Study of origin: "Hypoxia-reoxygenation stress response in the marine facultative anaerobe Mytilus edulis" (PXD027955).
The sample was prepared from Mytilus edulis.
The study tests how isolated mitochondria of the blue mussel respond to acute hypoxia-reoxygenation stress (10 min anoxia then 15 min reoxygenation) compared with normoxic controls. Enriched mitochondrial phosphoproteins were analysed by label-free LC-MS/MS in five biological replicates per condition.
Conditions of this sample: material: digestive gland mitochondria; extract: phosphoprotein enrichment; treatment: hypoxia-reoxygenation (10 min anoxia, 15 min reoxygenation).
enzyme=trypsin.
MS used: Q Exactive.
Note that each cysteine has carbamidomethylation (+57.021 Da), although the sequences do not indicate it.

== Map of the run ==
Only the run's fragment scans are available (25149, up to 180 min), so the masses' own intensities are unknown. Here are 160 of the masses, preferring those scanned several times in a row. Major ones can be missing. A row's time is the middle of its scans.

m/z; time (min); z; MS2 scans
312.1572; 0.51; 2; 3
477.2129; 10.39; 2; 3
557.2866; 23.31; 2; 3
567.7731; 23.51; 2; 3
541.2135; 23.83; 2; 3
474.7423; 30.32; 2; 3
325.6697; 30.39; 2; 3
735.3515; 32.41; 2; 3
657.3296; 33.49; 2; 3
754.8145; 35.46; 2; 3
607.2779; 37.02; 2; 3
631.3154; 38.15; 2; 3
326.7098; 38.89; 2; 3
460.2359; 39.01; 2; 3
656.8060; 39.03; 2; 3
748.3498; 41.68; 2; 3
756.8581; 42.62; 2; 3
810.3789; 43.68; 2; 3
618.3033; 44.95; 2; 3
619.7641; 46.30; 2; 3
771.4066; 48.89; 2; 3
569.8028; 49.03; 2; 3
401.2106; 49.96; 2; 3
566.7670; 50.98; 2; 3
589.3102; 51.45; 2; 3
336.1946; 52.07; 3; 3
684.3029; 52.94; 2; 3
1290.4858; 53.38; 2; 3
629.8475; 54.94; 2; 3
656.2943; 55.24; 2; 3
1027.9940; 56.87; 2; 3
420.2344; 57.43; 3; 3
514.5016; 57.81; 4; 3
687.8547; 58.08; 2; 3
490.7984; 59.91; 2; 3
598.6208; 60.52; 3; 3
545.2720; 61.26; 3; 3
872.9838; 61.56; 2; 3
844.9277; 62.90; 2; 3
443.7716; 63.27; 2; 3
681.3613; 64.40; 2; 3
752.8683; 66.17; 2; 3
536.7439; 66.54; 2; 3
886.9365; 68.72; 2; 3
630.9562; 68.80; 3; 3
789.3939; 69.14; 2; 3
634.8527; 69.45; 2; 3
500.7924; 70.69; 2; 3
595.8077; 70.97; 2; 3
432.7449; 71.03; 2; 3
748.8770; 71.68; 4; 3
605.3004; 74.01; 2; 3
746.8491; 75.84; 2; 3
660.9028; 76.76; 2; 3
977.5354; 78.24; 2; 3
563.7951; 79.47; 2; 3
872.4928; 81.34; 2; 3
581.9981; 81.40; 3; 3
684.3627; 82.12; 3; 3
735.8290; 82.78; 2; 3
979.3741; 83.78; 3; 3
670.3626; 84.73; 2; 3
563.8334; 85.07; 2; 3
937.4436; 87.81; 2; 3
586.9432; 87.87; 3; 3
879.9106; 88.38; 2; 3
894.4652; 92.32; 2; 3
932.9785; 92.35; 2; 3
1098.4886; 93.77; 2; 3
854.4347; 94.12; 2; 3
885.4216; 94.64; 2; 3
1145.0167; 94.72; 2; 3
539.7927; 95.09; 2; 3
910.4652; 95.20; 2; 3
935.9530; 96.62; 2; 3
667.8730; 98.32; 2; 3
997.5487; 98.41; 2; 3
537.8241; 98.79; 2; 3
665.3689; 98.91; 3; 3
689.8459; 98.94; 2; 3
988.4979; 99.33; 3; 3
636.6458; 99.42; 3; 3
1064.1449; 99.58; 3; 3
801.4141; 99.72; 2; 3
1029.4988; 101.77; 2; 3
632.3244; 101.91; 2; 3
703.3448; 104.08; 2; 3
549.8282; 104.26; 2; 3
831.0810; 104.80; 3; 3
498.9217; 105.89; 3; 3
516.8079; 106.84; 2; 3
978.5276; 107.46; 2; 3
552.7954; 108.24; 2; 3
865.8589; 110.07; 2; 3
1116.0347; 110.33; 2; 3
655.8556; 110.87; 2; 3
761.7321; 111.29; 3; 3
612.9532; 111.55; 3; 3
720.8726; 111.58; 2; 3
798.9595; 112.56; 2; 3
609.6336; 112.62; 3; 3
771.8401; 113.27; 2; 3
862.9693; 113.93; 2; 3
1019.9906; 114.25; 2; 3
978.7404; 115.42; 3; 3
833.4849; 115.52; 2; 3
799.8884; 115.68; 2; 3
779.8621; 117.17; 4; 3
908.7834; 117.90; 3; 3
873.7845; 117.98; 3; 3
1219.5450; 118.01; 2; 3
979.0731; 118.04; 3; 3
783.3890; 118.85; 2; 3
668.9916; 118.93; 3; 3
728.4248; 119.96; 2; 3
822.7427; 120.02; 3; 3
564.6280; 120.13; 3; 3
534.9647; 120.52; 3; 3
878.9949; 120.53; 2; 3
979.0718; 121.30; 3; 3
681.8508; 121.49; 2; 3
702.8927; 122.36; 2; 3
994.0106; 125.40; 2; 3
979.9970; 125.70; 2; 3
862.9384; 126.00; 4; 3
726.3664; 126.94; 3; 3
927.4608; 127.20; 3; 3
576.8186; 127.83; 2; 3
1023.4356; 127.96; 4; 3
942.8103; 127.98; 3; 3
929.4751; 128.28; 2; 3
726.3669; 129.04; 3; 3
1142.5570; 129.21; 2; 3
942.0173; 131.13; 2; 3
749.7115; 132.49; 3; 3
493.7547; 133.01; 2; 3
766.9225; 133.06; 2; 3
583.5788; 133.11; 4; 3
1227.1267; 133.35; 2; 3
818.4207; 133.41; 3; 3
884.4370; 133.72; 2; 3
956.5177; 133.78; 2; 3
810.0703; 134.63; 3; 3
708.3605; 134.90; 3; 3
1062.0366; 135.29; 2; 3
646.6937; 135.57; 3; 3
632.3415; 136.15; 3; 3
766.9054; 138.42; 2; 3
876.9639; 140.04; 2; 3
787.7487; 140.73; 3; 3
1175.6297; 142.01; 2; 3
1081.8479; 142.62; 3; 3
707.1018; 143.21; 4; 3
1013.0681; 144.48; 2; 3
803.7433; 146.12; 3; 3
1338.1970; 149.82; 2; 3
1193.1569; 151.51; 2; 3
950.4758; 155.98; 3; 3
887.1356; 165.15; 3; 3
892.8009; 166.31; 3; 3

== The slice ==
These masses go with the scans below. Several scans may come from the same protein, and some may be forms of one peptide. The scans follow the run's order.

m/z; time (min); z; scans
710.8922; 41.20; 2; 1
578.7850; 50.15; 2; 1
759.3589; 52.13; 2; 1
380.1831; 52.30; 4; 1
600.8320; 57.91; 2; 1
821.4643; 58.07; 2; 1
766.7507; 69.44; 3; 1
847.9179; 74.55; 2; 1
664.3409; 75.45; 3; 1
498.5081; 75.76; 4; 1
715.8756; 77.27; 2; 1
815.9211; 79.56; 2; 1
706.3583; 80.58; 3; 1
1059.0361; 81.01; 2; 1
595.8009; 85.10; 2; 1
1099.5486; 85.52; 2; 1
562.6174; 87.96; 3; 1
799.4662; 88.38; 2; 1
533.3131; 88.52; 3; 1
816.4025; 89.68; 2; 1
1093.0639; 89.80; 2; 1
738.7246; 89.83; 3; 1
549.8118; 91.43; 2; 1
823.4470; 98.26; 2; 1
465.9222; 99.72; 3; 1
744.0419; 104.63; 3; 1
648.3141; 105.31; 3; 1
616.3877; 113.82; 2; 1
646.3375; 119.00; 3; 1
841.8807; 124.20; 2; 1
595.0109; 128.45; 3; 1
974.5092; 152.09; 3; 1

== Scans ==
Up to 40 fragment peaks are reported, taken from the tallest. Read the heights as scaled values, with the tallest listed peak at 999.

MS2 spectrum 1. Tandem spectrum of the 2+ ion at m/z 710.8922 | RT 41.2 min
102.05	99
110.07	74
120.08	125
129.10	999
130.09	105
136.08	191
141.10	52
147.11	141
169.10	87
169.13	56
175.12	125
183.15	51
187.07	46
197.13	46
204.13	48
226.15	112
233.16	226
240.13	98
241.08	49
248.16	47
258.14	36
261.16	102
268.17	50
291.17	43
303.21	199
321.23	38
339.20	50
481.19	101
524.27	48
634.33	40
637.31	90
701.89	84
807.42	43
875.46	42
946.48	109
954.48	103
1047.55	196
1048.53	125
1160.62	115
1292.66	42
Ions assigned: 120.08 [imm(F)]; 129.10 [y1-H2O]; 130.09 [y1-NH3]; 147.11 [y1]; 204.13 [y2]; 226.15 [b2]; 291.17 [y3]; 321.23 [b3-H2O]; 339.20 [internal-PIQ]; 637.31 [y7]; 701.89 [parent-H2O++]; 807.42 [y9]; 954.48 [y10]; 1292.66 [y13]
Interpretation: KPIQFAVTSGTSGK
Probability: 99%
Other candidates: none found
From: GH3 domain-containing protein (MEDL_46063, A0A8S3TQ12)

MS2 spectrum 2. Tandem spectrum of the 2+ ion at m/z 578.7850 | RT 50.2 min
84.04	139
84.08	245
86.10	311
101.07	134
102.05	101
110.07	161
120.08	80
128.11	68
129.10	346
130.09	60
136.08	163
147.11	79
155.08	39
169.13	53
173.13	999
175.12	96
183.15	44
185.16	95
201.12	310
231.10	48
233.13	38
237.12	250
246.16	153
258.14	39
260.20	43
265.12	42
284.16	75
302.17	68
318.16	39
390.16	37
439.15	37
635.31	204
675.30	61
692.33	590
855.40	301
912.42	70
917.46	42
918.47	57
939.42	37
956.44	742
Ions assigned: 84.04 [imm(E-H2O)]; 102.05 [imm(E)]; 136.08 [imm(Y)]; 155.08 [internal-GP]; 173.13 [a2]; 175.12 [y1]; 201.12 [b2]; 237.12 [internal-TY-CO]; 246.16 [y2]; 265.12 [internal-TY]; 284.16 [b3-H2O]; 302.17 [b3]; 318.16 [y5++]; 390.16 [internal-PYE]; 635.31 [y5]; 675.30 [y6-NH3]; 692.33 [y6]; 855.40 [y7]; 939.42 [y8-NH3]; 956.44 [y8]
Interpretation: TVTYGPYEAR
Probability: 99%
Other candidates: none found
From: Dolichyl-diphosphooligosaccharide--protein glycosyltransferase subunit 1 (MEDL_18296, A0A8S3R481)

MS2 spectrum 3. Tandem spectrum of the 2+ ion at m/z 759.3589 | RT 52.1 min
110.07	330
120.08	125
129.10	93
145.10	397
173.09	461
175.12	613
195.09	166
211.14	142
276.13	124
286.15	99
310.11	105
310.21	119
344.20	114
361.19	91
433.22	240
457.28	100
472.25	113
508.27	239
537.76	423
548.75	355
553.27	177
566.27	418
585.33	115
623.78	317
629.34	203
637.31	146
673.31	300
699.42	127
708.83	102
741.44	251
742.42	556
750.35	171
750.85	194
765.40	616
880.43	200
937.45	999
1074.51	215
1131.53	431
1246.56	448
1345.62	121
Ions assigned: 110.07 [imm(H)]; 120.08 [imm(F)]; 145.10 [a2]; 173.09 [b2]; 175.12 [y1]; 195.09 [internal-GH]; 310.11 [internal-DGH]; 361.19 [y2]; 508.27 [y3]; 537.76 [y8++]; 566.27 [y9++]; 623.78 [y10++]; 637.31 [y4]; 673.31 [y11++]; 708.83 [y12++]; 750.35 [parent-H2O++]; 750.85 [parent-NH3++]; 765.40 [y5]; 880.43 [y6]; 937.45 [y7]; 1074.51 [y8]; 1131.53 [y9]; 1246.56 [y10]; 1345.62 [y11]
Interpretation: TAVDGHGDKEFWR
Probability: 99%
Other candidates: none found
From: Dolichyl-diphosphooligosaccharide--protein glycosyltransferase subunit 1 (MEDL_18296, A0A8S3R481)

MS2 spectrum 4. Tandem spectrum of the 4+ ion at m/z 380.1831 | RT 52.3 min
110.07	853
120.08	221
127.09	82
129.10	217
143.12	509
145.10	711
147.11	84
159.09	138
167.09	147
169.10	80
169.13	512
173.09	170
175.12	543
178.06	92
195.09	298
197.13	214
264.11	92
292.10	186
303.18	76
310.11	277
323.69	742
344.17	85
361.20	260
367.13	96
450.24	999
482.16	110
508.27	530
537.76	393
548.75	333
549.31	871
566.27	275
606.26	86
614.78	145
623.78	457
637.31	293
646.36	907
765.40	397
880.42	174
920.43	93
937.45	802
The same neutral mass as scan 3, at another charge and at about the same time. Shared peaks include scan 3's y3, y4, y5, y6, y7, y8++, y9++ and y10++.
Ions assigned: 110.07 [imm(H)]; 120.08 [imm(F)]; 145.10 [a2]; 159.09 [imm(W)]; 167.09 [internal-GH-CO]; 173.09 [b2]; 175.12 [y1]; 195.09 [internal-GH]; 310.11 [internal-DGH]; 344.17 [y2-NH3]; 361.20 [y2]; 367.13 [internal-DGHG]; 508.27 [y3]; 537.76 [y8++]; 566.27 [y9++]; 614.78 [y10-H2O++]; 623.78 [y10++]; 637.31 [y4]; 765.40 [y5]; 880.42 [y6]; 920.43 [y7-NH3]; 937.45 [y7]
Interpretation: TAVDGHGDKEFWR
Probability: 99%
Other candidates: none found
From: Dolichyl-diphosphooligosaccharide--protein glycosyltransferase subunit 1 (MEDL_18296, A0A8S3R481)

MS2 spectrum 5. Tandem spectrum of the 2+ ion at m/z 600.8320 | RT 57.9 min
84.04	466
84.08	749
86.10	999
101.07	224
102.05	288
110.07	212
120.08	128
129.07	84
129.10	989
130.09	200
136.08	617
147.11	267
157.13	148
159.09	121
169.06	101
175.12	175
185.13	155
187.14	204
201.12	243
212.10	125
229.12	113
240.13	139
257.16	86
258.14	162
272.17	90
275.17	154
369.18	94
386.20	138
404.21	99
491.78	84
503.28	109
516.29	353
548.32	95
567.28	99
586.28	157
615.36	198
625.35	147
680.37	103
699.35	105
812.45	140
Ions assigned: 84.04 [imm(E-H2O)]; 84.08 [imm(K-NH3)]; 86.10 [imm(L/I)]; 101.07 [a1]; 102.05 [imm(E)]; 129.10 [y1-H2O]; 130.09 [y1-NH3]; 147.11 [y1]; 212.10 [b2-H2O]; 257.16 [y2-H2O]; 258.14 [y2-NH3]; 275.17 [y2]; 386.20 [y3-H2O]; 404.21 [y3]; 503.28 [y4]; 567.28 [b5-H2O]; 680.37 [b6-H2O]
Interpretation: QTIQNIVEQK
Probability: 90%
Other candidates: none found
From: Farnesoic acid O-methyl transferase domain-containing protein (MEDL_61504, A0A8S3UUL8)

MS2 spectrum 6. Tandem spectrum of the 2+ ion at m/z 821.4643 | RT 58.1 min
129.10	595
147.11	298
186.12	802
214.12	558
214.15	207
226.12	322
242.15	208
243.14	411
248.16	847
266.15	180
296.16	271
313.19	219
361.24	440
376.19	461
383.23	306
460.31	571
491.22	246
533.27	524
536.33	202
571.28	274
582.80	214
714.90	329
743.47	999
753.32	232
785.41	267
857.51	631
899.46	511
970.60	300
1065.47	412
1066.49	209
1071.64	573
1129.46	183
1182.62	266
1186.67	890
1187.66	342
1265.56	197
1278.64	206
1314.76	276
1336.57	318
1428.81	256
Ions assigned: 129.10 [y1-H2O]; 147.11 [y1]; 186.12 [a2]; 214.12 [b2]; 243.14 [internal-NK]; 248.16 [y2]; 361.24 [y3]; 383.23 [internal-PSVV]; 460.31 [y4]; 533.27 [b10-H2O++]; 536.33 [y10++]; 571.28 [b5]; 582.80 [b11-H2O++]; 714.90 [y13++]; 743.47 [y7]; 785.41 [b7]; 857.51 [y8]; 899.46 [b8]; 970.60 [y9]; 1071.64 [y10]; 1182.62 [b11]; 1186.67 [y11]; 1314.76 [y12]; 1428.81 [y13]
Interpretation: NVNKDTINPSVVITK
Probability: 99%
Other candidates: none found
From: Dolichyl-diphosphooligosaccharide--protein glycosyltransferase subunit 1 (MEDL_18296, A0A8S3R481)

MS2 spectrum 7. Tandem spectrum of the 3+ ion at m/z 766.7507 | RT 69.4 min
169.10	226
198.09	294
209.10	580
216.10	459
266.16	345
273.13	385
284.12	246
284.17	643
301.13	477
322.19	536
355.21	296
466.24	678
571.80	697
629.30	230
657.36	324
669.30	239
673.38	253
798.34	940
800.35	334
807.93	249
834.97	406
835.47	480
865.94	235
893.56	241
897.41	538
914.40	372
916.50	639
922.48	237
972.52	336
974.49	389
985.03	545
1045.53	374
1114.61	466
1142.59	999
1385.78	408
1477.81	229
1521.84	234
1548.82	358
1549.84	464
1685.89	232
Ions assigned: 198.09 [b2-H2O]; 216.10 [b2]; 266.16 [y2-H2O]; 284.17 [y2]; 355.21 [y3]; 466.24 [b4]; 629.30 [b5]; 834.97 [y15++]; 835.47 [y15++ M+1]; 865.94 [b15++]; 916.50 [y16++]; 922.48 [b16++]; 985.03 [y17++]
Interpretation: NTLHYTYLDTVGRPVIVAHK selected as M+1
Probability: 90%
Other candidates: none found
From: Dolichyl-diphosphooligosaccharide--protein glycosyltransferase subunit 1 (MEDL_18296, A0A8S3R481)

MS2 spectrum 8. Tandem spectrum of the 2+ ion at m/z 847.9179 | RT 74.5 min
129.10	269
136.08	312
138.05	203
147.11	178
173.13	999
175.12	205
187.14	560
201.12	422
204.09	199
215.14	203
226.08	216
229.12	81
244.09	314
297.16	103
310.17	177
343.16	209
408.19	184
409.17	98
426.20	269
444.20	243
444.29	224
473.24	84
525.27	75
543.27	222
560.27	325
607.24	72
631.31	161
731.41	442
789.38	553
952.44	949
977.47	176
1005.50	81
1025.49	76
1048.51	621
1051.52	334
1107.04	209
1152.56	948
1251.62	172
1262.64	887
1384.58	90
Ions assigned: 129.10 [y1-H2O]; 136.08 [imm(Y)]; 147.11 [y1]; 173.13 [a2]; 201.12 [b2]; 226.08 [internal-EN-H2O]; 229.12 [internal-VE]; 244.09 [internal-EN]; 310.17 [y2]; 343.16 [internal-VEN]; 426.20 [b4-H2O]; 444.20 [b4]; 473.24 [y3]; 525.27 [b5-H2O]; 543.27 [b5]; 560.27 [y4]; 631.31 [y5]; 789.38 [y7]; 952.44 [y8]; 1051.52 [y9]; 1152.56 [y10]; 1251.62 [y11]
Interpretation: TVENVTVYGTASYYK
Probability: 99%
Other candidates: none found
From: Synaptic vesicle membrane protein VAT-1,Synaptic vesicle membrane protein VAT-1 homolog-like,Synaptic vesicle membrane protein VAT-1 homolog (MEDL_63081, A0A8S3VCN7)

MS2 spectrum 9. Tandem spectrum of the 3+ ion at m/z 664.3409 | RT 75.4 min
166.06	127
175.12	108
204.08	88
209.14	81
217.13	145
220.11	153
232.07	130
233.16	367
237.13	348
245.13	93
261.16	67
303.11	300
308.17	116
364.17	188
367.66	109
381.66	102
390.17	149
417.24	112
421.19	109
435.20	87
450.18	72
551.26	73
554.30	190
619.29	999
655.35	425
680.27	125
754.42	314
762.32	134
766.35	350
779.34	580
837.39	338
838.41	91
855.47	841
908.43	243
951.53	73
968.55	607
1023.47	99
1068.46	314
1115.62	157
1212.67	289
Ions assigned: 175.12 [y1]; 209.14 [a2]; 217.13 [internal-PF-CO]; 237.13 [b2]; 245.13 [internal-PF]; 308.17 [b3]; 381.66 [b7-NH3++]; 390.17 [b7++]; 417.24 [y3]; 551.26 [b5]; 554.30 [y4]; 655.35 [y5]; 754.42 [y6]; 762.32 [b7-NH3]; 779.34 [b7]; 855.47 [y7]; 951.53 [y8-NH3]; 968.55 [y8]; 1023.47 [b9]; 1115.62 [y9]; 1212.67 [y10]
Interpretation: VHAENNNPFLTVTHLER
Probability: 99%
Other candidates: none found
From: Dolichyl-diphosphooligosaccharide--protein glycosyltransferase subunit 1 (MEDL_18296, A0A8S3R481)
Likely interfering peptide: FICAAFPSACGK [z=2] - 261.16 [b2]; 364.17 [y3]; 421.19 [b3]; 435.20 [y4]; 619.29 [y6]; 766.35 [y7]; 837.39 [y8]; 908.43 [y9]; 1068.46 [y10]

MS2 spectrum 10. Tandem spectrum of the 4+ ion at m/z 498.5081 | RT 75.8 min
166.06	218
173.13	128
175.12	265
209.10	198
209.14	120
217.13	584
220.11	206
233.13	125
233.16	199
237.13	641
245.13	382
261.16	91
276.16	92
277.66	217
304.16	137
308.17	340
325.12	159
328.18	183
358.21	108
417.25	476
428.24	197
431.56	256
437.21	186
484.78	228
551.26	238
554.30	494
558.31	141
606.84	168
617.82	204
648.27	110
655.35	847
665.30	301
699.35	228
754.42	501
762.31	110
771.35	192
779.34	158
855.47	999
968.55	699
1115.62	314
Same neutral mass as scan 9, in a different charge state and at about the same time. Recurring here: scan 9's y1, y3, y4, y5, y6, y7, y8 and y9.
Ions assigned: 175.12 [y1]; 209.10 [internal-HA]; 209.14 [a2]; 217.13 [internal-PF-CO]; 233.16 [internal-FL-CO]; 237.13 [b2]; 245.13 [internal-PF]; 261.16 [internal-FL]; 277.66 [y4++]; 304.16 [y2]; 308.17 [b3]; 328.18 [y5++]; 358.21 [internal-PFL]; 417.25 [y3]; 428.24 [y7++]; 437.21 [b4]; 484.78 [y8++]; 551.26 [b5]; 554.30 [y4]; 558.31 [y9++]; 606.84 [y10++]; 648.27 [b6-NH3]; 655.35 [y5]; 665.30 [b6]; 754.42 [y6]; 762.31 [b7-NH3]; 779.34 [b7]; 855.47 [y7]; 968.55 [y8]; 1115.62 [y9]
Interpretation: VHAENNNPFLTVTHLER
Probability: 99%
Other candidates: none found
From: Dolichyl-diphosphooligosaccharide--protein glycosyltransferase subunit 1 (MEDL_18296, A0A8S3R481)

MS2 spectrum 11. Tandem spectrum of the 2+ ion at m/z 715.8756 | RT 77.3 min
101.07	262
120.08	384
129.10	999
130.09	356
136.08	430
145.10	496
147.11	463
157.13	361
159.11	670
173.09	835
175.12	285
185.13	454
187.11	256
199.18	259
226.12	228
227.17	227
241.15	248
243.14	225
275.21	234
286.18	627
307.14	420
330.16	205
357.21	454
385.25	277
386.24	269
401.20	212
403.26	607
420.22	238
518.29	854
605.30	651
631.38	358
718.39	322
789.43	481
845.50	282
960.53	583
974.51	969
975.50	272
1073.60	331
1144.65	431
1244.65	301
Ions assigned: 101.07 [imm(Q)]; 129.10 [y1-H2O]; 130.09 [y1-NH3]; 147.11 [y1]; 159.11 [a2]; 187.11 [b2]; 226.12 [b3-H2O]; 307.14 [y2]; 420.22 [y3]; 605.30 [y5]; 718.39 [y6]; 789.43 [y7]; 974.51 [y9]; 1073.60 [y10]; 1244.65 [y13]
Interpretation: SVGGGVGQALGQLCK
Probability: 99%
Other candidates: none found
From: Synaptic vesicle membrane protein VAT-1,Synaptic vesicle membrane protein VAT-1 homolog-like,Synaptic vesicle membrane protein VAT-1 homolog (MEDL_63081, A0A8S3VCN7)

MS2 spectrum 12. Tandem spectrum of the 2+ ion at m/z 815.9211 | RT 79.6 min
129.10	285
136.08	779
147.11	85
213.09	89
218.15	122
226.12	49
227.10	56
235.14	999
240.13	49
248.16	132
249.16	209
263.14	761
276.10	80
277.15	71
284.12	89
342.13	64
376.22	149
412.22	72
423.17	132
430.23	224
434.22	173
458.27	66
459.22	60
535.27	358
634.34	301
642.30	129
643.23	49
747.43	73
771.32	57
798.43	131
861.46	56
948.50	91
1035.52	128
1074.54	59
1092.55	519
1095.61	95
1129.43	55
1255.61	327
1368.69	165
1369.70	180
Ions assigned: 129.10 [y1-H2O]; 136.08 [imm(Y)]; 147.11 [y1]; 235.14 [a2]; 248.16 [y2]; 249.16 [internal-LY-CO]; 263.14 [b2]; 277.15 [internal-LY]; 376.22 [b3]; 434.22 [y4]; 535.27 [y5]; 634.34 [y6]; 747.43 [y7]; 861.46 [y8]; 948.50 [y9]; 1035.52 [y10]; 1074.54 [y11-H2O]; 1092.55 [y11]; 1255.61 [y12]; 1368.69 [y13]; 1369.70 [y13 M+1]
Interpretation: YVLYGSSNIVTGETK
Probability: 99%
Other candidates: none found
From: Synaptic vesicle membrane protein VAT-1,Synaptic vesicle membrane protein VAT-1 homolog-like,Synaptic vesicle membrane protein VAT-1 homolog (MEDL_63081, A0A8S3VCN7)

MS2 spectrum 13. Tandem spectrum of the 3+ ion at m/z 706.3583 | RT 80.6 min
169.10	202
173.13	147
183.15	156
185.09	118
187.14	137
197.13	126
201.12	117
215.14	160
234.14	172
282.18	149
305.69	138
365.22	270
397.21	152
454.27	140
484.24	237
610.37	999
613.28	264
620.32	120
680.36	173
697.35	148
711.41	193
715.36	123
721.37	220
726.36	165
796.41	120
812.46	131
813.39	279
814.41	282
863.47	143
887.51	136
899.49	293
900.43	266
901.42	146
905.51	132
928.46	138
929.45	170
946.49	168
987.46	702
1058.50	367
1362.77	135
Ions assigned: 173.13 [internal-TV-CO]; 187.14 [a2]; 197.13 [b2-H2O]; 201.12 [internal-TV]; 215.14 [b2]; 234.14 [y2]; 397.21 [y3]; 484.24 [y4]; 613.28 [y5]; 715.36 [b7-H2O]; 726.36 [y6]; 813.39 [y7]; 900.43 [y8]; 928.46 [b9-H2O]; 929.45 [b9-NH3]; 946.49 [b9]; 987.46 [y9]; 1058.50 [y10]
Interpretation: ITSQTTTVNLASSSIESYSK
Probability: 99%
Other candidates: none found
From: Dolichyl-diphosphooligosaccharide--protein glycosyltransferase subunit 1 (MEDL_18296, A0A8S3R481)

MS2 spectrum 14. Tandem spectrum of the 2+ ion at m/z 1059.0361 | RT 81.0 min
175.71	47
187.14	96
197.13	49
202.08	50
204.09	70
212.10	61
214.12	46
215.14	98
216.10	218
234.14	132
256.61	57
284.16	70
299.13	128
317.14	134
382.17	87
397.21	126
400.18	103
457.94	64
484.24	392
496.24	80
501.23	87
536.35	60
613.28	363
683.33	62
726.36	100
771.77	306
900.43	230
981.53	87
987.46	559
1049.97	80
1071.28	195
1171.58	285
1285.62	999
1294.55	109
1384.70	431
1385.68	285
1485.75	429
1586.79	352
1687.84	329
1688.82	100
Same neutral mass as scan 13, at another charge and at about the same time. Recurring here: that scan's b2, y2, y3, y4, y5, y6, y8 and y9.
Ions assigned: 187.14 [a2]; 197.13 [b2-H2O]; 214.12 [internal-VN]; 215.14 [b2]; 216.10 [internal-SQ]; 234.14 [y2]; 284.16 [b3-H2O]; 299.13 [internal-TSQ-H2O]; 317.14 [internal-TSQ]; 397.21 [y3]; 484.24 [y4]; 613.28 [y5]; 726.36 [y6]; 900.43 [y8]; 987.46 [y9]; 1171.58 [y11]; 1285.62 [y12]; 1384.70 [y13]; 1485.75 [y14]; 1586.79 [y15]; 1687.84 [y16]
Interpretation: ITSQTTTVNLASSSIESYSK
Probability: 99%
Other candidates: none found
From: Dolichyl-diphosphooligosaccharide--protein glycosyltransferase subunit 1 (MEDL_18296, A0A8S3R481)

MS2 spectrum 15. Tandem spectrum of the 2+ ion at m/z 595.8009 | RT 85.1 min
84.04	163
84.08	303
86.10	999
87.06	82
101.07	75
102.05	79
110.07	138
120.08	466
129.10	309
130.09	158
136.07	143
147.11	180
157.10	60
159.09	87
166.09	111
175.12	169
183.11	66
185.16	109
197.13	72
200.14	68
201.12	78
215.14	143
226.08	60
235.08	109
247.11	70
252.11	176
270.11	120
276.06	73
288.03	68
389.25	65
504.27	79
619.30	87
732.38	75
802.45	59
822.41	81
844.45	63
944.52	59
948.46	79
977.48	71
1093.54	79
Ions assigned: 84.04 [imm(E-H2O)]; 86.10 [imm(L/I)]; 102.05 [a1]; 175.12 [y1]; 215.14 [a2]; 389.25 [y3]; 504.27 [y4]; 619.30 [y5]; 732.38 [y6]; 948.46 [y8]
Interpretation: ELTDIDDITR
Probability: 50%
Other candidates: ELTDLDDITR [50%]
From: B box-type domain-containing protein (MEDL_13502, A0A8S3QPI0)

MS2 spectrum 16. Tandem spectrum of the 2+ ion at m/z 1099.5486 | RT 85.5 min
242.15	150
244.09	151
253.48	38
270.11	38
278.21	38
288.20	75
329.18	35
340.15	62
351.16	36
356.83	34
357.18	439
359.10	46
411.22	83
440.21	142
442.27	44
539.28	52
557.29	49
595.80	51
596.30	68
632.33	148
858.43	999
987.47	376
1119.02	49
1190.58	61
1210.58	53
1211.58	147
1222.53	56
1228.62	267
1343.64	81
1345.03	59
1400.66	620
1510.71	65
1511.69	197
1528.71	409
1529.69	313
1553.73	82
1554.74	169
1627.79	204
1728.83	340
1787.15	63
Ions assigned: 242.15 [b2]; 244.09 [internal-QD]; 288.20 [y2]; 329.18 [a3]; 340.15 [b3-NH3]; 357.18 [b3]; 442.27 [internal-ITVQ]; 632.33 [y5]; 858.43 [y7]; 987.47 [y8]; 1211.58 [y10-NH3]; 1228.62 [y10]; 1343.64 [y11]; 1400.66 [y12]; 1510.71 [y13-H2O]; 1511.69 [y13-NH3]; 1528.71 [y13]; 1627.79 [y14]; 1728.83 [y15]
Interpretation: LQDITVQGDQIEPETNEIR
Probability: 99%
Other candidates: none found
From: IPO9 (MEDL_45274, A0A8S3TUW0)

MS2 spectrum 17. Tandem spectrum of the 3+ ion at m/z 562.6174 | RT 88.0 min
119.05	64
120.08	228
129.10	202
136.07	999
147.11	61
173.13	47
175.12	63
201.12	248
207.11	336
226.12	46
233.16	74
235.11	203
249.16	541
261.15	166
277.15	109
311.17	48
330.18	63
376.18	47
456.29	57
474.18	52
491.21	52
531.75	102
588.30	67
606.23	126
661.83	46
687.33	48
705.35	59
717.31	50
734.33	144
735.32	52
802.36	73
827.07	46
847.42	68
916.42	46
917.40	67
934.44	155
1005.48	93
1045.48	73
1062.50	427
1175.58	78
Ions assigned: 120.08 [imm(F)]; 129.10 [y1-H2O]; 136.07 [imm(Y)]; 147.11 [y1]; 173.13 [internal-LS-CO]; 201.12 [internal-LS]; 207.11 [internal-SF-CO]; 235.11 [internal-SF]; 249.16 [a2]; 261.15 [y2]; 277.15 [b2]; 376.18 [y3]; 474.18 [y4-NH3]; 491.21 [y4]; 531.75 [y10++]; 588.30 [y11++]; 606.23 [y5]; 661.83 [y12++]; 705.35 [y13++]; 717.31 [y6-NH3]; 734.33 [y6]; 847.42 [y7]; 916.42 [y8-H2O]; 934.44 [y8]; 1005.48 [y9]; 1045.48 [y10-NH3]; 1062.50 [y10]; 1175.58 [y11]
Interpretation: YLSFIGASIKDDDNK
Probability: 99%
Other candidates: none found
From: Dolichyl-diphosphooligosaccharide--protein glycosyltransferase subunit 1 (MEDL_18296, A0A8S3R481)

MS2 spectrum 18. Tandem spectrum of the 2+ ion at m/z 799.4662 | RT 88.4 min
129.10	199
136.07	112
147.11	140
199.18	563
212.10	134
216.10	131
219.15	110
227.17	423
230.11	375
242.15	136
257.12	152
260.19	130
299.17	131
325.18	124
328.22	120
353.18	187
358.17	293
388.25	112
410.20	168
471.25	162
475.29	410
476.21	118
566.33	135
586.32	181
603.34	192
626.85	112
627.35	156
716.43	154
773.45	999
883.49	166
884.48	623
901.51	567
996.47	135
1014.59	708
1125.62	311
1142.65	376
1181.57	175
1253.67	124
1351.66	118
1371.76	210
Ions assigned: 129.10 [y1-H2O]; 147.11 [y1]; 199.18 [a2]; 212.10 [internal-TQ-H2O]; 216.10 [internal-QS]; 227.17 [b2]; 230.11 [internal-TQ]; 242.15 [internal-QI]; 257.12 [internal-QQ]; 260.19 [y2]; 299.17 [internal-IQG]; 328.22 [b3]; 358.17 [internal-TQQ]; 388.25 [y3]; 471.25 [internal-LTQQ]; 475.29 [y4]; 566.33 [b5-H2O]; 586.32 [y5-NH3]; 603.34 [y5]; 626.85 [y11-H2O++]; 627.35 [y11-H2O++ M+1]; 716.43 [y6]; 773.45 [y7]; 883.49 [y8-H2O]; 884.48 [y8-NH3]; 901.51 [y8]; 1014.59 [y9]; 1125.62 [y10-NH3]; 1142.65 [y10]; 1253.67 [y11-NH3]; 1371.76 [y12]
Interpretation: LLTQQIQGLQSQLK
Probability: 99%
Other candidates: none found
From: Dolichyl-diphosphooligosaccharide--protein glycosyltransferase subunit 1 (MEDL_18296, A0A8S3R481)

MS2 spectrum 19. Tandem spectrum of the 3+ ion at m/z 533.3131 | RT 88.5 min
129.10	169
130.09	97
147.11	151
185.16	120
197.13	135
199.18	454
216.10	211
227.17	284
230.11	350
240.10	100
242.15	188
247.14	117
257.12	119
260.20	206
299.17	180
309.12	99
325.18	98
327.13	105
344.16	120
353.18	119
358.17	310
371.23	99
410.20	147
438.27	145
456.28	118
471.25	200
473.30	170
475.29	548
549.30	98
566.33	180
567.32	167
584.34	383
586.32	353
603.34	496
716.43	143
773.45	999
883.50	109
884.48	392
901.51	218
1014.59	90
Same neutral mass as scan 18, in a different charge state and at about the same time. Shared peaks include scan 18's y1, y2, y4, y5, y6, y7, y8 and y9.
Ions assigned: 129.10 [y1-H2O]; 130.09 [y1-NH3]; 147.11 [y1]; 199.18 [a2]; 216.10 [internal-QS]; 227.17 [b2]; 230.11 [internal-TQ]; 242.15 [internal-QI]; 257.12 [internal-QQ]; 260.20 [y2]; 299.17 [internal-IQG]; 344.16 [internal-QSQ]; 358.17 [internal-TQQ]; 371.23 [y3-NH3]; 438.27 [b4-H2O]; 456.28 [b4]; 471.25 [internal-LTQQ]; 475.29 [y4]; 566.33 [b5-H2O]; 584.34 [b5]; 586.32 [y5-NH3]; 603.34 [y5]; 716.43 [y6]; 773.45 [y7]; 883.50 [y8-H2O]; 884.48 [y8-NH3]; 901.51 [y8]; 1014.59 [y9]
Interpretation: LLTQQIQGLQSQLK
Probability: 99%
Other candidates: none found
From: Dolichyl-diphosphooligosaccharide--protein glycosyltransferase subunit 1 (MEDL_18296, A0A8S3R481)

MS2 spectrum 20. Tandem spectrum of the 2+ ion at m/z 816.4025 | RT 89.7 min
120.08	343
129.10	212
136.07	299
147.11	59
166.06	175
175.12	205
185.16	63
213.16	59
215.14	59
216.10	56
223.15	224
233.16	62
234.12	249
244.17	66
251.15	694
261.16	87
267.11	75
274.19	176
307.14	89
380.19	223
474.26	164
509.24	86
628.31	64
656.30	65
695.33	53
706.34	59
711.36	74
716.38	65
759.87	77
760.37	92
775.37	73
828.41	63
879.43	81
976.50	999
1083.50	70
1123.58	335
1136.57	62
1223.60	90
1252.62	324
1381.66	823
Ions assigned: 120.08 [imm(F)]; 136.07 [imm(Y)]; 175.12 [y1]; 223.15 [a2]; 251.15 [b2]; 267.11 [internal-HE]; 274.19 [y2]; 380.19 [b3]; 474.26 [y4]; 509.24 [b4]; 628.31 [a5]; 656.30 [b5]; 716.38 [y6]; 976.50 [y8]; 1123.58 [y9]; 1252.62 [y10]; 1381.66 [y11]
Interpretation: LHEEFPYLEAEVR
Probability: 99%
Other candidates: none found
From: glycerol-3-phosphate dehydrogenase (MEDL_36895, A0A8S3SPQ3)

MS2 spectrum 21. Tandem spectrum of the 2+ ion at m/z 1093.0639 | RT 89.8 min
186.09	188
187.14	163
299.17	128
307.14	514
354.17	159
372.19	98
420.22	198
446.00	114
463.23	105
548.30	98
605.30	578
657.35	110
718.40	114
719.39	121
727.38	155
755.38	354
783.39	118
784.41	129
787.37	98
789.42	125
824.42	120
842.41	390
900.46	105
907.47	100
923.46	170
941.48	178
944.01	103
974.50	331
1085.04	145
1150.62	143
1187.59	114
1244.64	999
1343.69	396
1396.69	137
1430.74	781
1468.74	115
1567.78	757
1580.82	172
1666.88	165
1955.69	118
Relative to scan 11, this peptide measures about 754.38 Da heavier. Recurring here: that scan's y2, y3, y5, y6, y7, y9 and y13. Moved by the same mass: scan 11's b2 to 941.48 (b9 here).
Ions assigned: 186.09 [b2]; 299.17 [internal-LGQ]; 307.14 [y2]; 354.17 [b4-H2O]; 372.19 [b4]; 420.22 [y3]; 548.30 [y4]; 605.30 [y5]; 718.40 [y6]; 727.38 [a7]; 755.38 [b7]; 784.41 [y16++]; 789.42 [y7]; 824.42 [b8-H2O]; 842.41 [b8]; 900.46 [y8-NH3]; 907.47 [y18++]; 923.46 [b9-H2O]; 941.48 [b9]; 974.50 [y9]; 1187.59 [y12]; 1244.64 [y13]; 1343.69 [y14]; 1396.69 [b15]; 1430.74 [y15]; 1567.78 [y16]; 1580.82 [b17]; 1666.88 [y17]
Interpretation: GQSVFVHSVGGGVGQALGQLCK
Probability: 99%
Other candidates: none found
From: Synaptic vesicle membrane protein VAT-1,Synaptic vesicle membrane protein VAT-1 homolog-like,Synaptic vesicle membrane protein VAT-1 homolog (MEDL_63081, A0A8S3VCN7)

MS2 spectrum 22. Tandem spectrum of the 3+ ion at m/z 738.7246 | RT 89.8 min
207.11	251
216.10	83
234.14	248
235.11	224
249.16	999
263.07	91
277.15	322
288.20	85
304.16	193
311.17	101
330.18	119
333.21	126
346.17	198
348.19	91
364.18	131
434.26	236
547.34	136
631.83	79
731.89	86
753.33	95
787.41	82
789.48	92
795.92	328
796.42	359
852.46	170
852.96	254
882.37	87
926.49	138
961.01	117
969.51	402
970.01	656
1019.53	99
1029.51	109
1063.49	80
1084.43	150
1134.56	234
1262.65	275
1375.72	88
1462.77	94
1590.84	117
Compared with scan 17, the neutral mass is about 528.32 Da heavier. Recurring here: that scan's b2. Shifted by that mass: that scan's y2 to 789.48 (y7 here), y4 to 1019.53 (y9 here), y5 to 1134.56 (y10 here), y6 to 1262.65 (y11 here), y7 to 1375.72 (y12 here).
Ions assigned: 207.11 [internal-SF-CO]; 216.10 [internal-GAS]; 234.14 [y2]; 235.11 [internal-SF]; 249.16 [a2]; 277.15 [b2]; 330.18 [internal-LSF-H2O]; 333.21 [y3]; 346.17 [b3-H2O]; 348.19 [internal-LSF]; 364.18 [b3]; 434.26 [y4]; 547.34 [y5]; 631.83 [y11++]; 731.89 [y13++]; 787.41 [y15-NH3++]; 789.48 [y7]; 795.92 [y15++]; 796.42 [y15++ M+1]; 852.46 [y16++]; 852.96 [y16++ M+1]; 969.51 [y18++]; 970.01 [y18++ M+1]; 1019.53 [y9]; 1134.56 [y10]; 1262.65 [y11]; 1375.72 [y12]; 1462.77 [y13]; 1590.84 [y15]
Interpretation: YLSFIGASIKDDDNKLTVSK
Probability: 99%
Other candidates: none found
From: Dolichyl-diphosphooligosaccharide--protein glycosyltransferase subunit 1 (MEDL_18296, A0A8S3R481)

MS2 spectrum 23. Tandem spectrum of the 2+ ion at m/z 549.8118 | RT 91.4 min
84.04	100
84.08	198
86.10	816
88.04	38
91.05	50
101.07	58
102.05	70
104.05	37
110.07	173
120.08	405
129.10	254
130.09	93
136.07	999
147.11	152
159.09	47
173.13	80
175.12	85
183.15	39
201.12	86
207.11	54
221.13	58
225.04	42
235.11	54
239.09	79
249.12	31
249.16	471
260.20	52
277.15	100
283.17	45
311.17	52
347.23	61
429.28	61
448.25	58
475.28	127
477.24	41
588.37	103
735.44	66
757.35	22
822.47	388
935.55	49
Compared with scan 17, the neutral mass is about 587.22 Da lighter. The peaks in common include scan 17's b2 and y1. Shifted by that mass: that scan's y7 to 260.20 (y2 here), y8 to 347.23 (y3 here), y10 to 475.28 (y5 here), y11 to 588.37 (y6 here).
Ions assigned: 84.08 [imm(K-NH3)]; 86.10 [imm(L/I)]; 120.08 [imm(F)]; 129.10 [y1-H2O]; 130.09 [y1-NH3]; 136.07 [imm(Y)]; 147.11 [y1]; 173.13 [internal-LS-CO]; 201.12 [internal-LS]; 207.11 [internal-SF-CO]; 235.11 [internal-SF]; 249.16 [a2]; 260.20 [y2]; 277.15 [b2]; 347.23 [y3]; 475.28 [y5]; 588.37 [y6]; 735.44 [y7]; 822.47 [y8]; 935.55 [y9]
Interpretation: YLSFIGASIK
Probability: 99%
Other candidates: none found
From: Dolichyl-diphosphooligosaccharide--protein glycosyltransferase subunit 1 (MEDL_18296, A0A8S3R481)

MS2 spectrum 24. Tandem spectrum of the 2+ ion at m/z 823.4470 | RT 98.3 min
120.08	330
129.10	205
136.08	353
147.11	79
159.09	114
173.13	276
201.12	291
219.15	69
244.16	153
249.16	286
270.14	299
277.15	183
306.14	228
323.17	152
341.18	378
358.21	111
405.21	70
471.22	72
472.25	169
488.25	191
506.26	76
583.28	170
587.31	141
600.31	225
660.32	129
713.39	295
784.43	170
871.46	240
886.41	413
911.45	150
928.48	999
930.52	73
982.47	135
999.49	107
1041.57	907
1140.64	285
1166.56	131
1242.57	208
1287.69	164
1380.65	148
Ions assigned: 120.08 [imm(F)]; 129.10 [y1-H2O]; 147.11 [y1]; 173.13 [a2]; 201.12 [b2]; 244.16 [y2]; 270.14 [b3-H2O]; 306.14 [internal-SAF]; 341.18 [b4-H2O]; 358.21 [y3]; 405.21 [internal-SAFV]; 472.25 [y4]; 488.25 [b5-H2O]; 506.26 [b5]; 583.28 [y5-NH3]; 587.31 [b6-H2O]; 600.31 [y5]; 713.39 [y6]; 784.43 [y7]; 871.46 [y8]; 911.45 [y9-NH3]; 928.48 [y9]; 1041.57 [y10]; 1140.64 [y11]; 1287.69 [y12]
Interpretation: SLSAFVLGSAIQNNPK
Probability: 99%
Other candidates: none found
From: Nucleotide exchange factor SIL1 (MEDL_2372, A0A8S3PYT8)

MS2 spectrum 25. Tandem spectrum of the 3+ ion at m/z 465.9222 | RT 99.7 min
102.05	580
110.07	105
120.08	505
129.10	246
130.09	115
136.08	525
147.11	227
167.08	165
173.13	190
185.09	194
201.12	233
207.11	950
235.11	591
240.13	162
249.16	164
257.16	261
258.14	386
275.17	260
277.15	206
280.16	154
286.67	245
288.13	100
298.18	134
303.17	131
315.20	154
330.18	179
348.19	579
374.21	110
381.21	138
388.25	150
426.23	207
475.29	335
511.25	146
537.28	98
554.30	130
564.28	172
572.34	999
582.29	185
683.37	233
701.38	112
Ions assigned: 102.05 [imm(E)]; 120.08 [imm(F)]; 129.10 [y1-H2O]; 130.09 [y1-NH3]; 136.08 [imm(Y)]; 147.11 [y1]; 167.08 [internal-PS-H2O]; 173.13 [internal-SL-CO]; 185.09 [internal-PS]; 201.12 [internal-SL]; 207.11 [a2]; 235.11 [b2]; 249.16 [internal-LY-CO]; 257.16 [y2-H2O]; 258.14 [y2-NH3]; 275.17 [y2]; 277.15 [internal-LY]; 280.16 [internal-PSL-H2O]; 286.67 [y5++]; 298.18 [internal-PSL]; 330.18 [b3-H2O]; 348.19 [b3]; 388.25 [y3]; 426.23 [internal-PSLQ]; 475.29 [y4]; 511.25 [b4]; 564.28 [b5-H2O]; 572.34 [y5]; 582.29 [b5]; 683.37 [y6-H2O]; 701.38 [y6]
Interpretation: SFLYAIEPSLQK
Probability: 99%
Other candidates: none found
From: Dolichyl-diphosphooligosaccharide--protein glycosyltransferase subunit 1 (MEDL_18296, A0A8S3R481)

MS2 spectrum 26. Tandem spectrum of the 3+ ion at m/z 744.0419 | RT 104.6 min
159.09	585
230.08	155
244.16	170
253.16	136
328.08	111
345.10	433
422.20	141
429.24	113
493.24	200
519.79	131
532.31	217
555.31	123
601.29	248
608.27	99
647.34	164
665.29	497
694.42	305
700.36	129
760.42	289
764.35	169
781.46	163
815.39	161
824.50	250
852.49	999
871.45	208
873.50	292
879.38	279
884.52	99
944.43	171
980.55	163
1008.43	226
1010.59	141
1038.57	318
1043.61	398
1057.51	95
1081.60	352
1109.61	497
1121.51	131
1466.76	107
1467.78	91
Ions assigned: 159.09 [imm(W)]; 253.16 [b2-NH3]; 422.20 [y3]; 429.24 [y4-CH4SO]; 493.24 [y4]; 519.79 [b9++]; 555.31 [b10++]; 601.29 [y6-CH4SO]; 608.27 [y5]; 665.29 [y6]; 694.42 [b6]; 700.36 [y7-CH4SO]; 781.46 [b7]; 815.39 [y8-CH4SO]; 824.50 [a8]; 852.49 [b8]; 879.38 [y8]; 944.43 [y9-CH4SO]; 1008.43 [y9]; 1038.57 [b9]; 1057.51 [y10-CH4SO]; 1109.61 [b10]; 1121.51 [y10]; 1466.76 [b13]
Interpretation: IRPVIDSAWALEDVGDAM(+15.99)QK
Probability: 99%
Other candidates: none found
From: Synaptic vesicle membrane protein VAT-1,Synaptic vesicle membrane protein VAT-1 homolog-like,Synaptic vesicle membrane protein VAT-1 homolog (MEDL_63081, A0A8S3VCN7)

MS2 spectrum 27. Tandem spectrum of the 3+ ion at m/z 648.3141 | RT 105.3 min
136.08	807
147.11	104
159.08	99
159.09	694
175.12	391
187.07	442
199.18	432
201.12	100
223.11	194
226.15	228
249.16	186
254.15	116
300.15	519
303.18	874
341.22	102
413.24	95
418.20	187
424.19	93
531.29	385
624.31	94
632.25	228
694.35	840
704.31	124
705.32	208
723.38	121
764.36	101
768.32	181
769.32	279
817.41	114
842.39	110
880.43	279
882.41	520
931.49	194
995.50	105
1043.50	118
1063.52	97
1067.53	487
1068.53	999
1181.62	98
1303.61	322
Ions assigned: 136.08 [imm(Y)]; 159.08 [a2]; 159.09 [imm(W)]; 175.12 [y1]; 187.07 [b2]; 226.15 [internal-PK]; 300.15 [b3]; 303.18 [y2]; 418.20 [y3]; 424.19 [internal-PYY]; 531.29 [y4]; 694.35 [y5]; 880.43 [y6]; 1043.50 [y7]; 1063.52 [b9]; 1303.61 [y9]
Interpretation: EGIDPKPYYWYLDQR
Probability: 99%
Other candidates: none found
From: asparagine--tRNA ligase (MEDL_34855, A0A8S3SMD8)

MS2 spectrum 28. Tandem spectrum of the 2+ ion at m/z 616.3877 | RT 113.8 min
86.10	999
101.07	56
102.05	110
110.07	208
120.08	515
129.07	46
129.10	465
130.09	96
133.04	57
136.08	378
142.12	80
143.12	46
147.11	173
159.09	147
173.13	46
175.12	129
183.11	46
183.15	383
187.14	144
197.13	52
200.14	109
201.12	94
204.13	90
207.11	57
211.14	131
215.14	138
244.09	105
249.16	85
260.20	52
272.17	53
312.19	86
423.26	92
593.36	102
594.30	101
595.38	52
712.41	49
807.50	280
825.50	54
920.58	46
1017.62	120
Ions assigned: 86.10 [imm(L/I)]; 129.10 [y1-H2O]; 130.09 [y1-NH3]; 136.08 [imm(Y)]; 147.11 [y1]; 183.15 [internal-PL-CO]; 187.14 [a2]; 197.13 [b2-H2O]; 211.14 [internal-PL]; 215.14 [b2]; 260.20 [y2]; 312.19 [b3]; 423.26 [y3]; 593.36 [y5]; 595.38 [internal-PLTLAV]; 807.50 [y7]; 920.58 [y8]; 1017.62 [y9]
Interpretation: ITPLTLAVYLK
Probability: 99%
Other candidates: none found
From: IPO9 (MEDL_45274, A0A8S3TUW0)

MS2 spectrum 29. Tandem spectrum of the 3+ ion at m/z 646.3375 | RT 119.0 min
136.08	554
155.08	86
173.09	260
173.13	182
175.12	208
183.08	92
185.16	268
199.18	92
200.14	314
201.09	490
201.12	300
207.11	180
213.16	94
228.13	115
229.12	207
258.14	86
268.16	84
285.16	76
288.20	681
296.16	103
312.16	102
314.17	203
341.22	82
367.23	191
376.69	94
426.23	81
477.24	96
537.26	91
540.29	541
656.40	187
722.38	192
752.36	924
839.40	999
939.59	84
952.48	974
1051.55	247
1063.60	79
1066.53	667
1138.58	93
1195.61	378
Ions assigned: 173.09 [a2]; 173.13 [internal-SL-CO]; 175.12 [y1]; 183.08 [b2-H2O]; 185.16 [internal-LV-CO]; 201.09 [b2]; 201.12 [internal-SL]; 213.16 [internal-LV]; 229.12 [internal-VE]; 258.14 [internal-SLG]; 288.20 [y2]; 296.16 [b3-H2O]; 314.17 [b3]; 376.69 [y6++]; 540.29 [y4]; 752.36 [y6]; 839.40 [y7]; 952.48 [y8]; 1051.55 [y9]; 1138.58 [y10]; 1195.61 [y11]
Interpretation: EALVESLGSVLSPDHDLR
Probability: 99%
Other candidates: none found
From: IPO9 (MEDL_45274, A0A8S3TUW0)

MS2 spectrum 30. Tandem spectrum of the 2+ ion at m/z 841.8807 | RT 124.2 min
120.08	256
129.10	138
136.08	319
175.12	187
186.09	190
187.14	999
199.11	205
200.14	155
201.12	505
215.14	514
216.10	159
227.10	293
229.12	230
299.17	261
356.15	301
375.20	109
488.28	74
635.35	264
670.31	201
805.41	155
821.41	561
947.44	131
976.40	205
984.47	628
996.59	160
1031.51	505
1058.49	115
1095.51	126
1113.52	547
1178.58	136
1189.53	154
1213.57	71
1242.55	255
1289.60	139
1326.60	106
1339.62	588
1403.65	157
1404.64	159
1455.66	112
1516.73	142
Ions assigned: 120.08 [imm(F)]; 136.08 [imm(Y)]; 175.12 [y1]; 199.11 [internal-PE-CO]; 201.12 [a2]; 227.10 [internal-PE]; 229.12 [b2]; 356.15 [internal-PEE]; 375.20 [y3]; 488.28 [y4]; 635.35 [y5]; 670.31 [y11++]; 821.41 [y7]; 984.47 [y8]; 1095.51 [y9-H2O]; 1113.52 [y9]; 1242.55 [y10]; 1339.62 [y11]
Interpretation: DLDPEEYGEFLAER
Probability: 99%
Other candidates: none found
From: Large ribosomal subunit protein uL11m (MEDL_11000, A0A8S3QS15)

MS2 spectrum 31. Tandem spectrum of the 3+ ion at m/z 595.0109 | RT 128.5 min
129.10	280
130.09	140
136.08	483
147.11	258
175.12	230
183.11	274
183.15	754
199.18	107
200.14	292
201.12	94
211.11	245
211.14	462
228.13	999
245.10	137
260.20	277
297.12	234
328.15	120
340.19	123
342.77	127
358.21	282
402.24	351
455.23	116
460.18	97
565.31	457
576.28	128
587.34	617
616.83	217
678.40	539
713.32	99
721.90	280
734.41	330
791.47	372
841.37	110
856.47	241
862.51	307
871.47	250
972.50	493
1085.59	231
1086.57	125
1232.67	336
Ions assigned: 129.10 [y1-H2O]; 130.09 [y1-NH3]; 147.11 [y1]; 183.15 [internal-LP-CO]; 200.14 [a2]; 211.11 [b2-NH3]; 211.14 [internal-LP]; 228.13 [b2]; 260.20 [y2]; 328.15 [internal-PTE]; 358.21 [internal-PIF]; 587.34 [y5]; 616.83 [y10++]; 721.90 [y12++]; 734.41 [y6]; 871.47 [y7]; 972.50 [y8]; 1085.59 [y9]; 1232.67 [y10]
Interpretation: INLPIFLTHFPTEIK
Probability: 99%
Other candidates: none found
From: asparagine--tRNA ligase (MEDL_34855, A0A8S3SMD8)

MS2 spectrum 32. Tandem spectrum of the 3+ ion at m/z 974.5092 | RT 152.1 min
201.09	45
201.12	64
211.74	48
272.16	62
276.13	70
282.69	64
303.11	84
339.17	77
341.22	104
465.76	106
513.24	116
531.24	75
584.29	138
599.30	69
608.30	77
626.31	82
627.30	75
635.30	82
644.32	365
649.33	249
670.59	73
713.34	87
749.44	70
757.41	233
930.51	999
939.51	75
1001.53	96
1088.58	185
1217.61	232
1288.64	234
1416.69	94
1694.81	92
Ions assigned: 201.09 [internal-AE]; 201.12 [b2]; 272.16 [internal-SLA]; 276.13 [internal-FQ]; 303.11 [internal-CAA]; 465.76 [y9++]; 513.24 [b5-H2O]; 531.24 [b5]; 584.29 [internal-PALCAA]; 626.31 [b6-H2O]; 627.30 [b6-NH3]; 644.32 [b6]; 649.33 [y6]; 757.41 [b7]; 930.51 [y9]; 939.51 [b9-H2O]; 1001.53 [y10]; 1088.58 [y11]; 1217.61 [y12]; 1288.64 [y13]; 1416.69 [y14]
Interpretation: ISSQDLLLSLASEFQAESAPALCAAVTK selected as M+1
Probability: 90%
Other candidates: none found
From: IPO9 (MEDL_45274, A0A8S3TUW0)

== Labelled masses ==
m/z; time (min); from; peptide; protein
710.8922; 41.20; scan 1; KPIQFAVTSGTSGK; GH3 domain-containing protein (A0A8S3TQ12)
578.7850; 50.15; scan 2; TVTYGPYEAR; Dolichyl-diphosphooligosaccharide--protein glycosyltransferase subunit 1 (A0A8S3R481)
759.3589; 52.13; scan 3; TAVDGHGDKEFWR; Dolichyl-diphosphooligosaccharide--protein glycosyltransferase subunit 1 (A0A8S3R481)
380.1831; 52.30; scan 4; TAVDGHGDKEFWR; Dolichyl-diphosphooligosaccharide--protein glycosyltransferase subunit 1 (A0A8S3R481)
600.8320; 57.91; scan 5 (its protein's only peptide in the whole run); QTIQNIVEQK; Farnesoic acid O-methyl transferase domain-containing protein (A0A8S3UUL8) (rests on one peptide)
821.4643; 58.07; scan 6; NVNKDTINPSVVITK; Dolichyl-diphosphooligosaccharide--protein glycosyltransferase subunit 1 (A0A8S3R481)
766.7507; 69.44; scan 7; NTLHYTYLDTVGRPVIVAHK selected as M+1; Dolichyl-diphosphooligosaccharide--protein glycosyltransferase subunit 1 (A0A8S3R481)
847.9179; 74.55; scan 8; TVENVTVYGTASYYK; Synaptic vesicle membrane protein VAT-1,Synaptic vesicle membrane protein VAT-1 homolog-like,Synaptic vesicle membrane protein VAT-1 homolog (A0A8S3VCN7)
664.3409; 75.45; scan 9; VHAENNNPFLTVTHLER; Dolichyl-diphosphooligosaccharide--protein glycosyltransferase subunit 1 (A0A8S3R481)
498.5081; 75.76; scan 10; VHAENNNPFLTVTHLER; Dolichyl-diphosphooligosaccharide--protein glycosyltransferase subunit 1 (A0A8S3R481)
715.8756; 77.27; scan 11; SVGGGVGQALGQLCK; Synaptic vesicle membrane protein VAT-1,Synaptic vesicle membrane protein VAT-1 homolog-like,Synaptic vesicle membrane protein VAT-1 homolog (A0A8S3VCN7)
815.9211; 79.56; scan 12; YVLYGSSNIVTGETK; Synaptic vesicle membrane protein VAT-1,Synaptic vesicle membrane protein VAT-1 homolog-like,Synaptic vesicle membrane protein VAT-1 homolog (A0A8S3VCN7)
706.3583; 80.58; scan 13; ITSQTTTVNLASSSIESYSK; Dolichyl-diphosphooligosaccharide--protein glycosyltransferase subunit 1 (A0A8S3R481)
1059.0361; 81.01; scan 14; ITSQTTTVNLASSSIESYSK; Dolichyl-diphosphooligosaccharide--protein glycosyltransferase subunit 1 (A0A8S3R481)
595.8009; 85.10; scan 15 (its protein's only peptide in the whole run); ELTDIDDITR (I or L uncertain); B box-type domain-containing protein (A0A8S3QPI0) (rests on one peptide)
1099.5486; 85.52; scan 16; LQDITVQGDQIEPETNEIR; IPO9 (A0A8S3TUW0)
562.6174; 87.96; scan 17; YLSFIGASIKDDDNK; Dolichyl-diphosphooligosaccharide--protein glycosyltransferase subunit 1 (A0A8S3R481)
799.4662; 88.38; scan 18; LLTQQIQGLQSQLK; Dolichyl-diphosphooligosaccharide--protein glycosyltransferase subunit 1 (A0A8S3R481)
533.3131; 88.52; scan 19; LLTQQIQGLQSQLK; Dolichyl-diphosphooligosaccharide--protein glycosyltransferase subunit 1 (A0A8S3R481)
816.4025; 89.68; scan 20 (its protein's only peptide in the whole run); LHEEFPYLEAEVR; glycerol-3-phosphate dehydrogenase (A0A8S3SPQ3) (rests on one peptide)
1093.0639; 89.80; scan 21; GQSVFVHSVGGGVGQALGQLCK; Synaptic vesicle membrane protein VAT-1,Synaptic vesicle membrane protein VAT-1 homolog-like,Synaptic vesicle membrane protein VAT-1 homolog (A0A8S3VCN7)
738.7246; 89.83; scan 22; YLSFIGASIKDDDNKLTVSK; Dolichyl-diphosphooligosaccharide--protein glycosyltransferase subunit 1 (A0A8S3R481)
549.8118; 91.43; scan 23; YLSFIGASIK; Dolichyl-diphosphooligosaccharide--protein glycosyltransferase subunit 1 (A0A8S3R481)
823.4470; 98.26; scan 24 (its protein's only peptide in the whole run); SLSAFVLGSAIQNNPK; Nucleotide exchange factor SIL1 (A0A8S3PYT8) (rests on one peptide)
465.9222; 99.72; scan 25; SFLYAIEPSLQK; Dolichyl-diphosphooligosaccharide--protein glycosyltransferase subunit 1 (A0A8S3R481)
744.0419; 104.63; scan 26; IRPVIDSAWALEDVGDAM(+15.99)QK; Synaptic vesicle membrane protein VAT-1,Synaptic vesicle membrane protein VAT-1 homolog-like,Synaptic vesicle membrane protein VAT-1 homolog (A0A8S3VCN7)
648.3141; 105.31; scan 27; EGIDPKPYYWYLDQR; asparagine--tRNA ligase (A0A8S3SMD8)
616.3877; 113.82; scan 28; ITPLTLAVYLK; IPO9 (A0A8S3TUW0)
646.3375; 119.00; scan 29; EALVESLGSVLSPDHDLR; IPO9 (A0A8S3TUW0)
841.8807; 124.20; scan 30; DLDPEEYGEFLAER; Large ribosomal subunit protein uL11m (A0A8S3QS15)
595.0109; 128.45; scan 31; INLPIFLTHFPTEIK; asparagine--tRNA ligase (A0A8S3SMD8)
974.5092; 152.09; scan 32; ISSQDLLLSLASEFQAESAPALCAAVTK selected as M+1; IPO9 (A0A8S3TUW0)

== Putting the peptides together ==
- Scans 2, 3, 4, 6, 7, 9, 10, 13, 14, 17, 18, 19, 22, 23 and 25: 11 peptides of Dolichyl-diphosphooligosaccharide--protein glycosyltransferase subunit 1 (MEDL_18296, A0A8S3R481). These scans cover residues 576-590, 620-664, 703-722, 733-742, 752-768, 929-948 and 1060-1073 of its 1088 residues.
- Scans 8, 11, 12, 21 and 26: 5 peptides of Synaptic vesicle membrane protein VAT-1,Synaptic vesicle membrane protein VAT-1 homolog-like,Synaptic vesicle membrane protein VAT-1 homolog (MEDL_63081, A0A8S3VCN7). These scans cover residues 96-132, 187-201 and 262-281 of its 332 residues.
- Scans 16, 28, 29 and 32: 4 peptides of IPO9 (MEDL_45274, A0A8S3TUW0). These scans cover residues 12-29, 389-416, 594-604 and 866-884 of its 1032 residues.
- Scans 27 and 31: 2 peptides of asparagine--tRNA ligase (MEDL_34855, A0A8S3SMD8). These scans cover residues 144-158 and 205-219 of its 261 residues.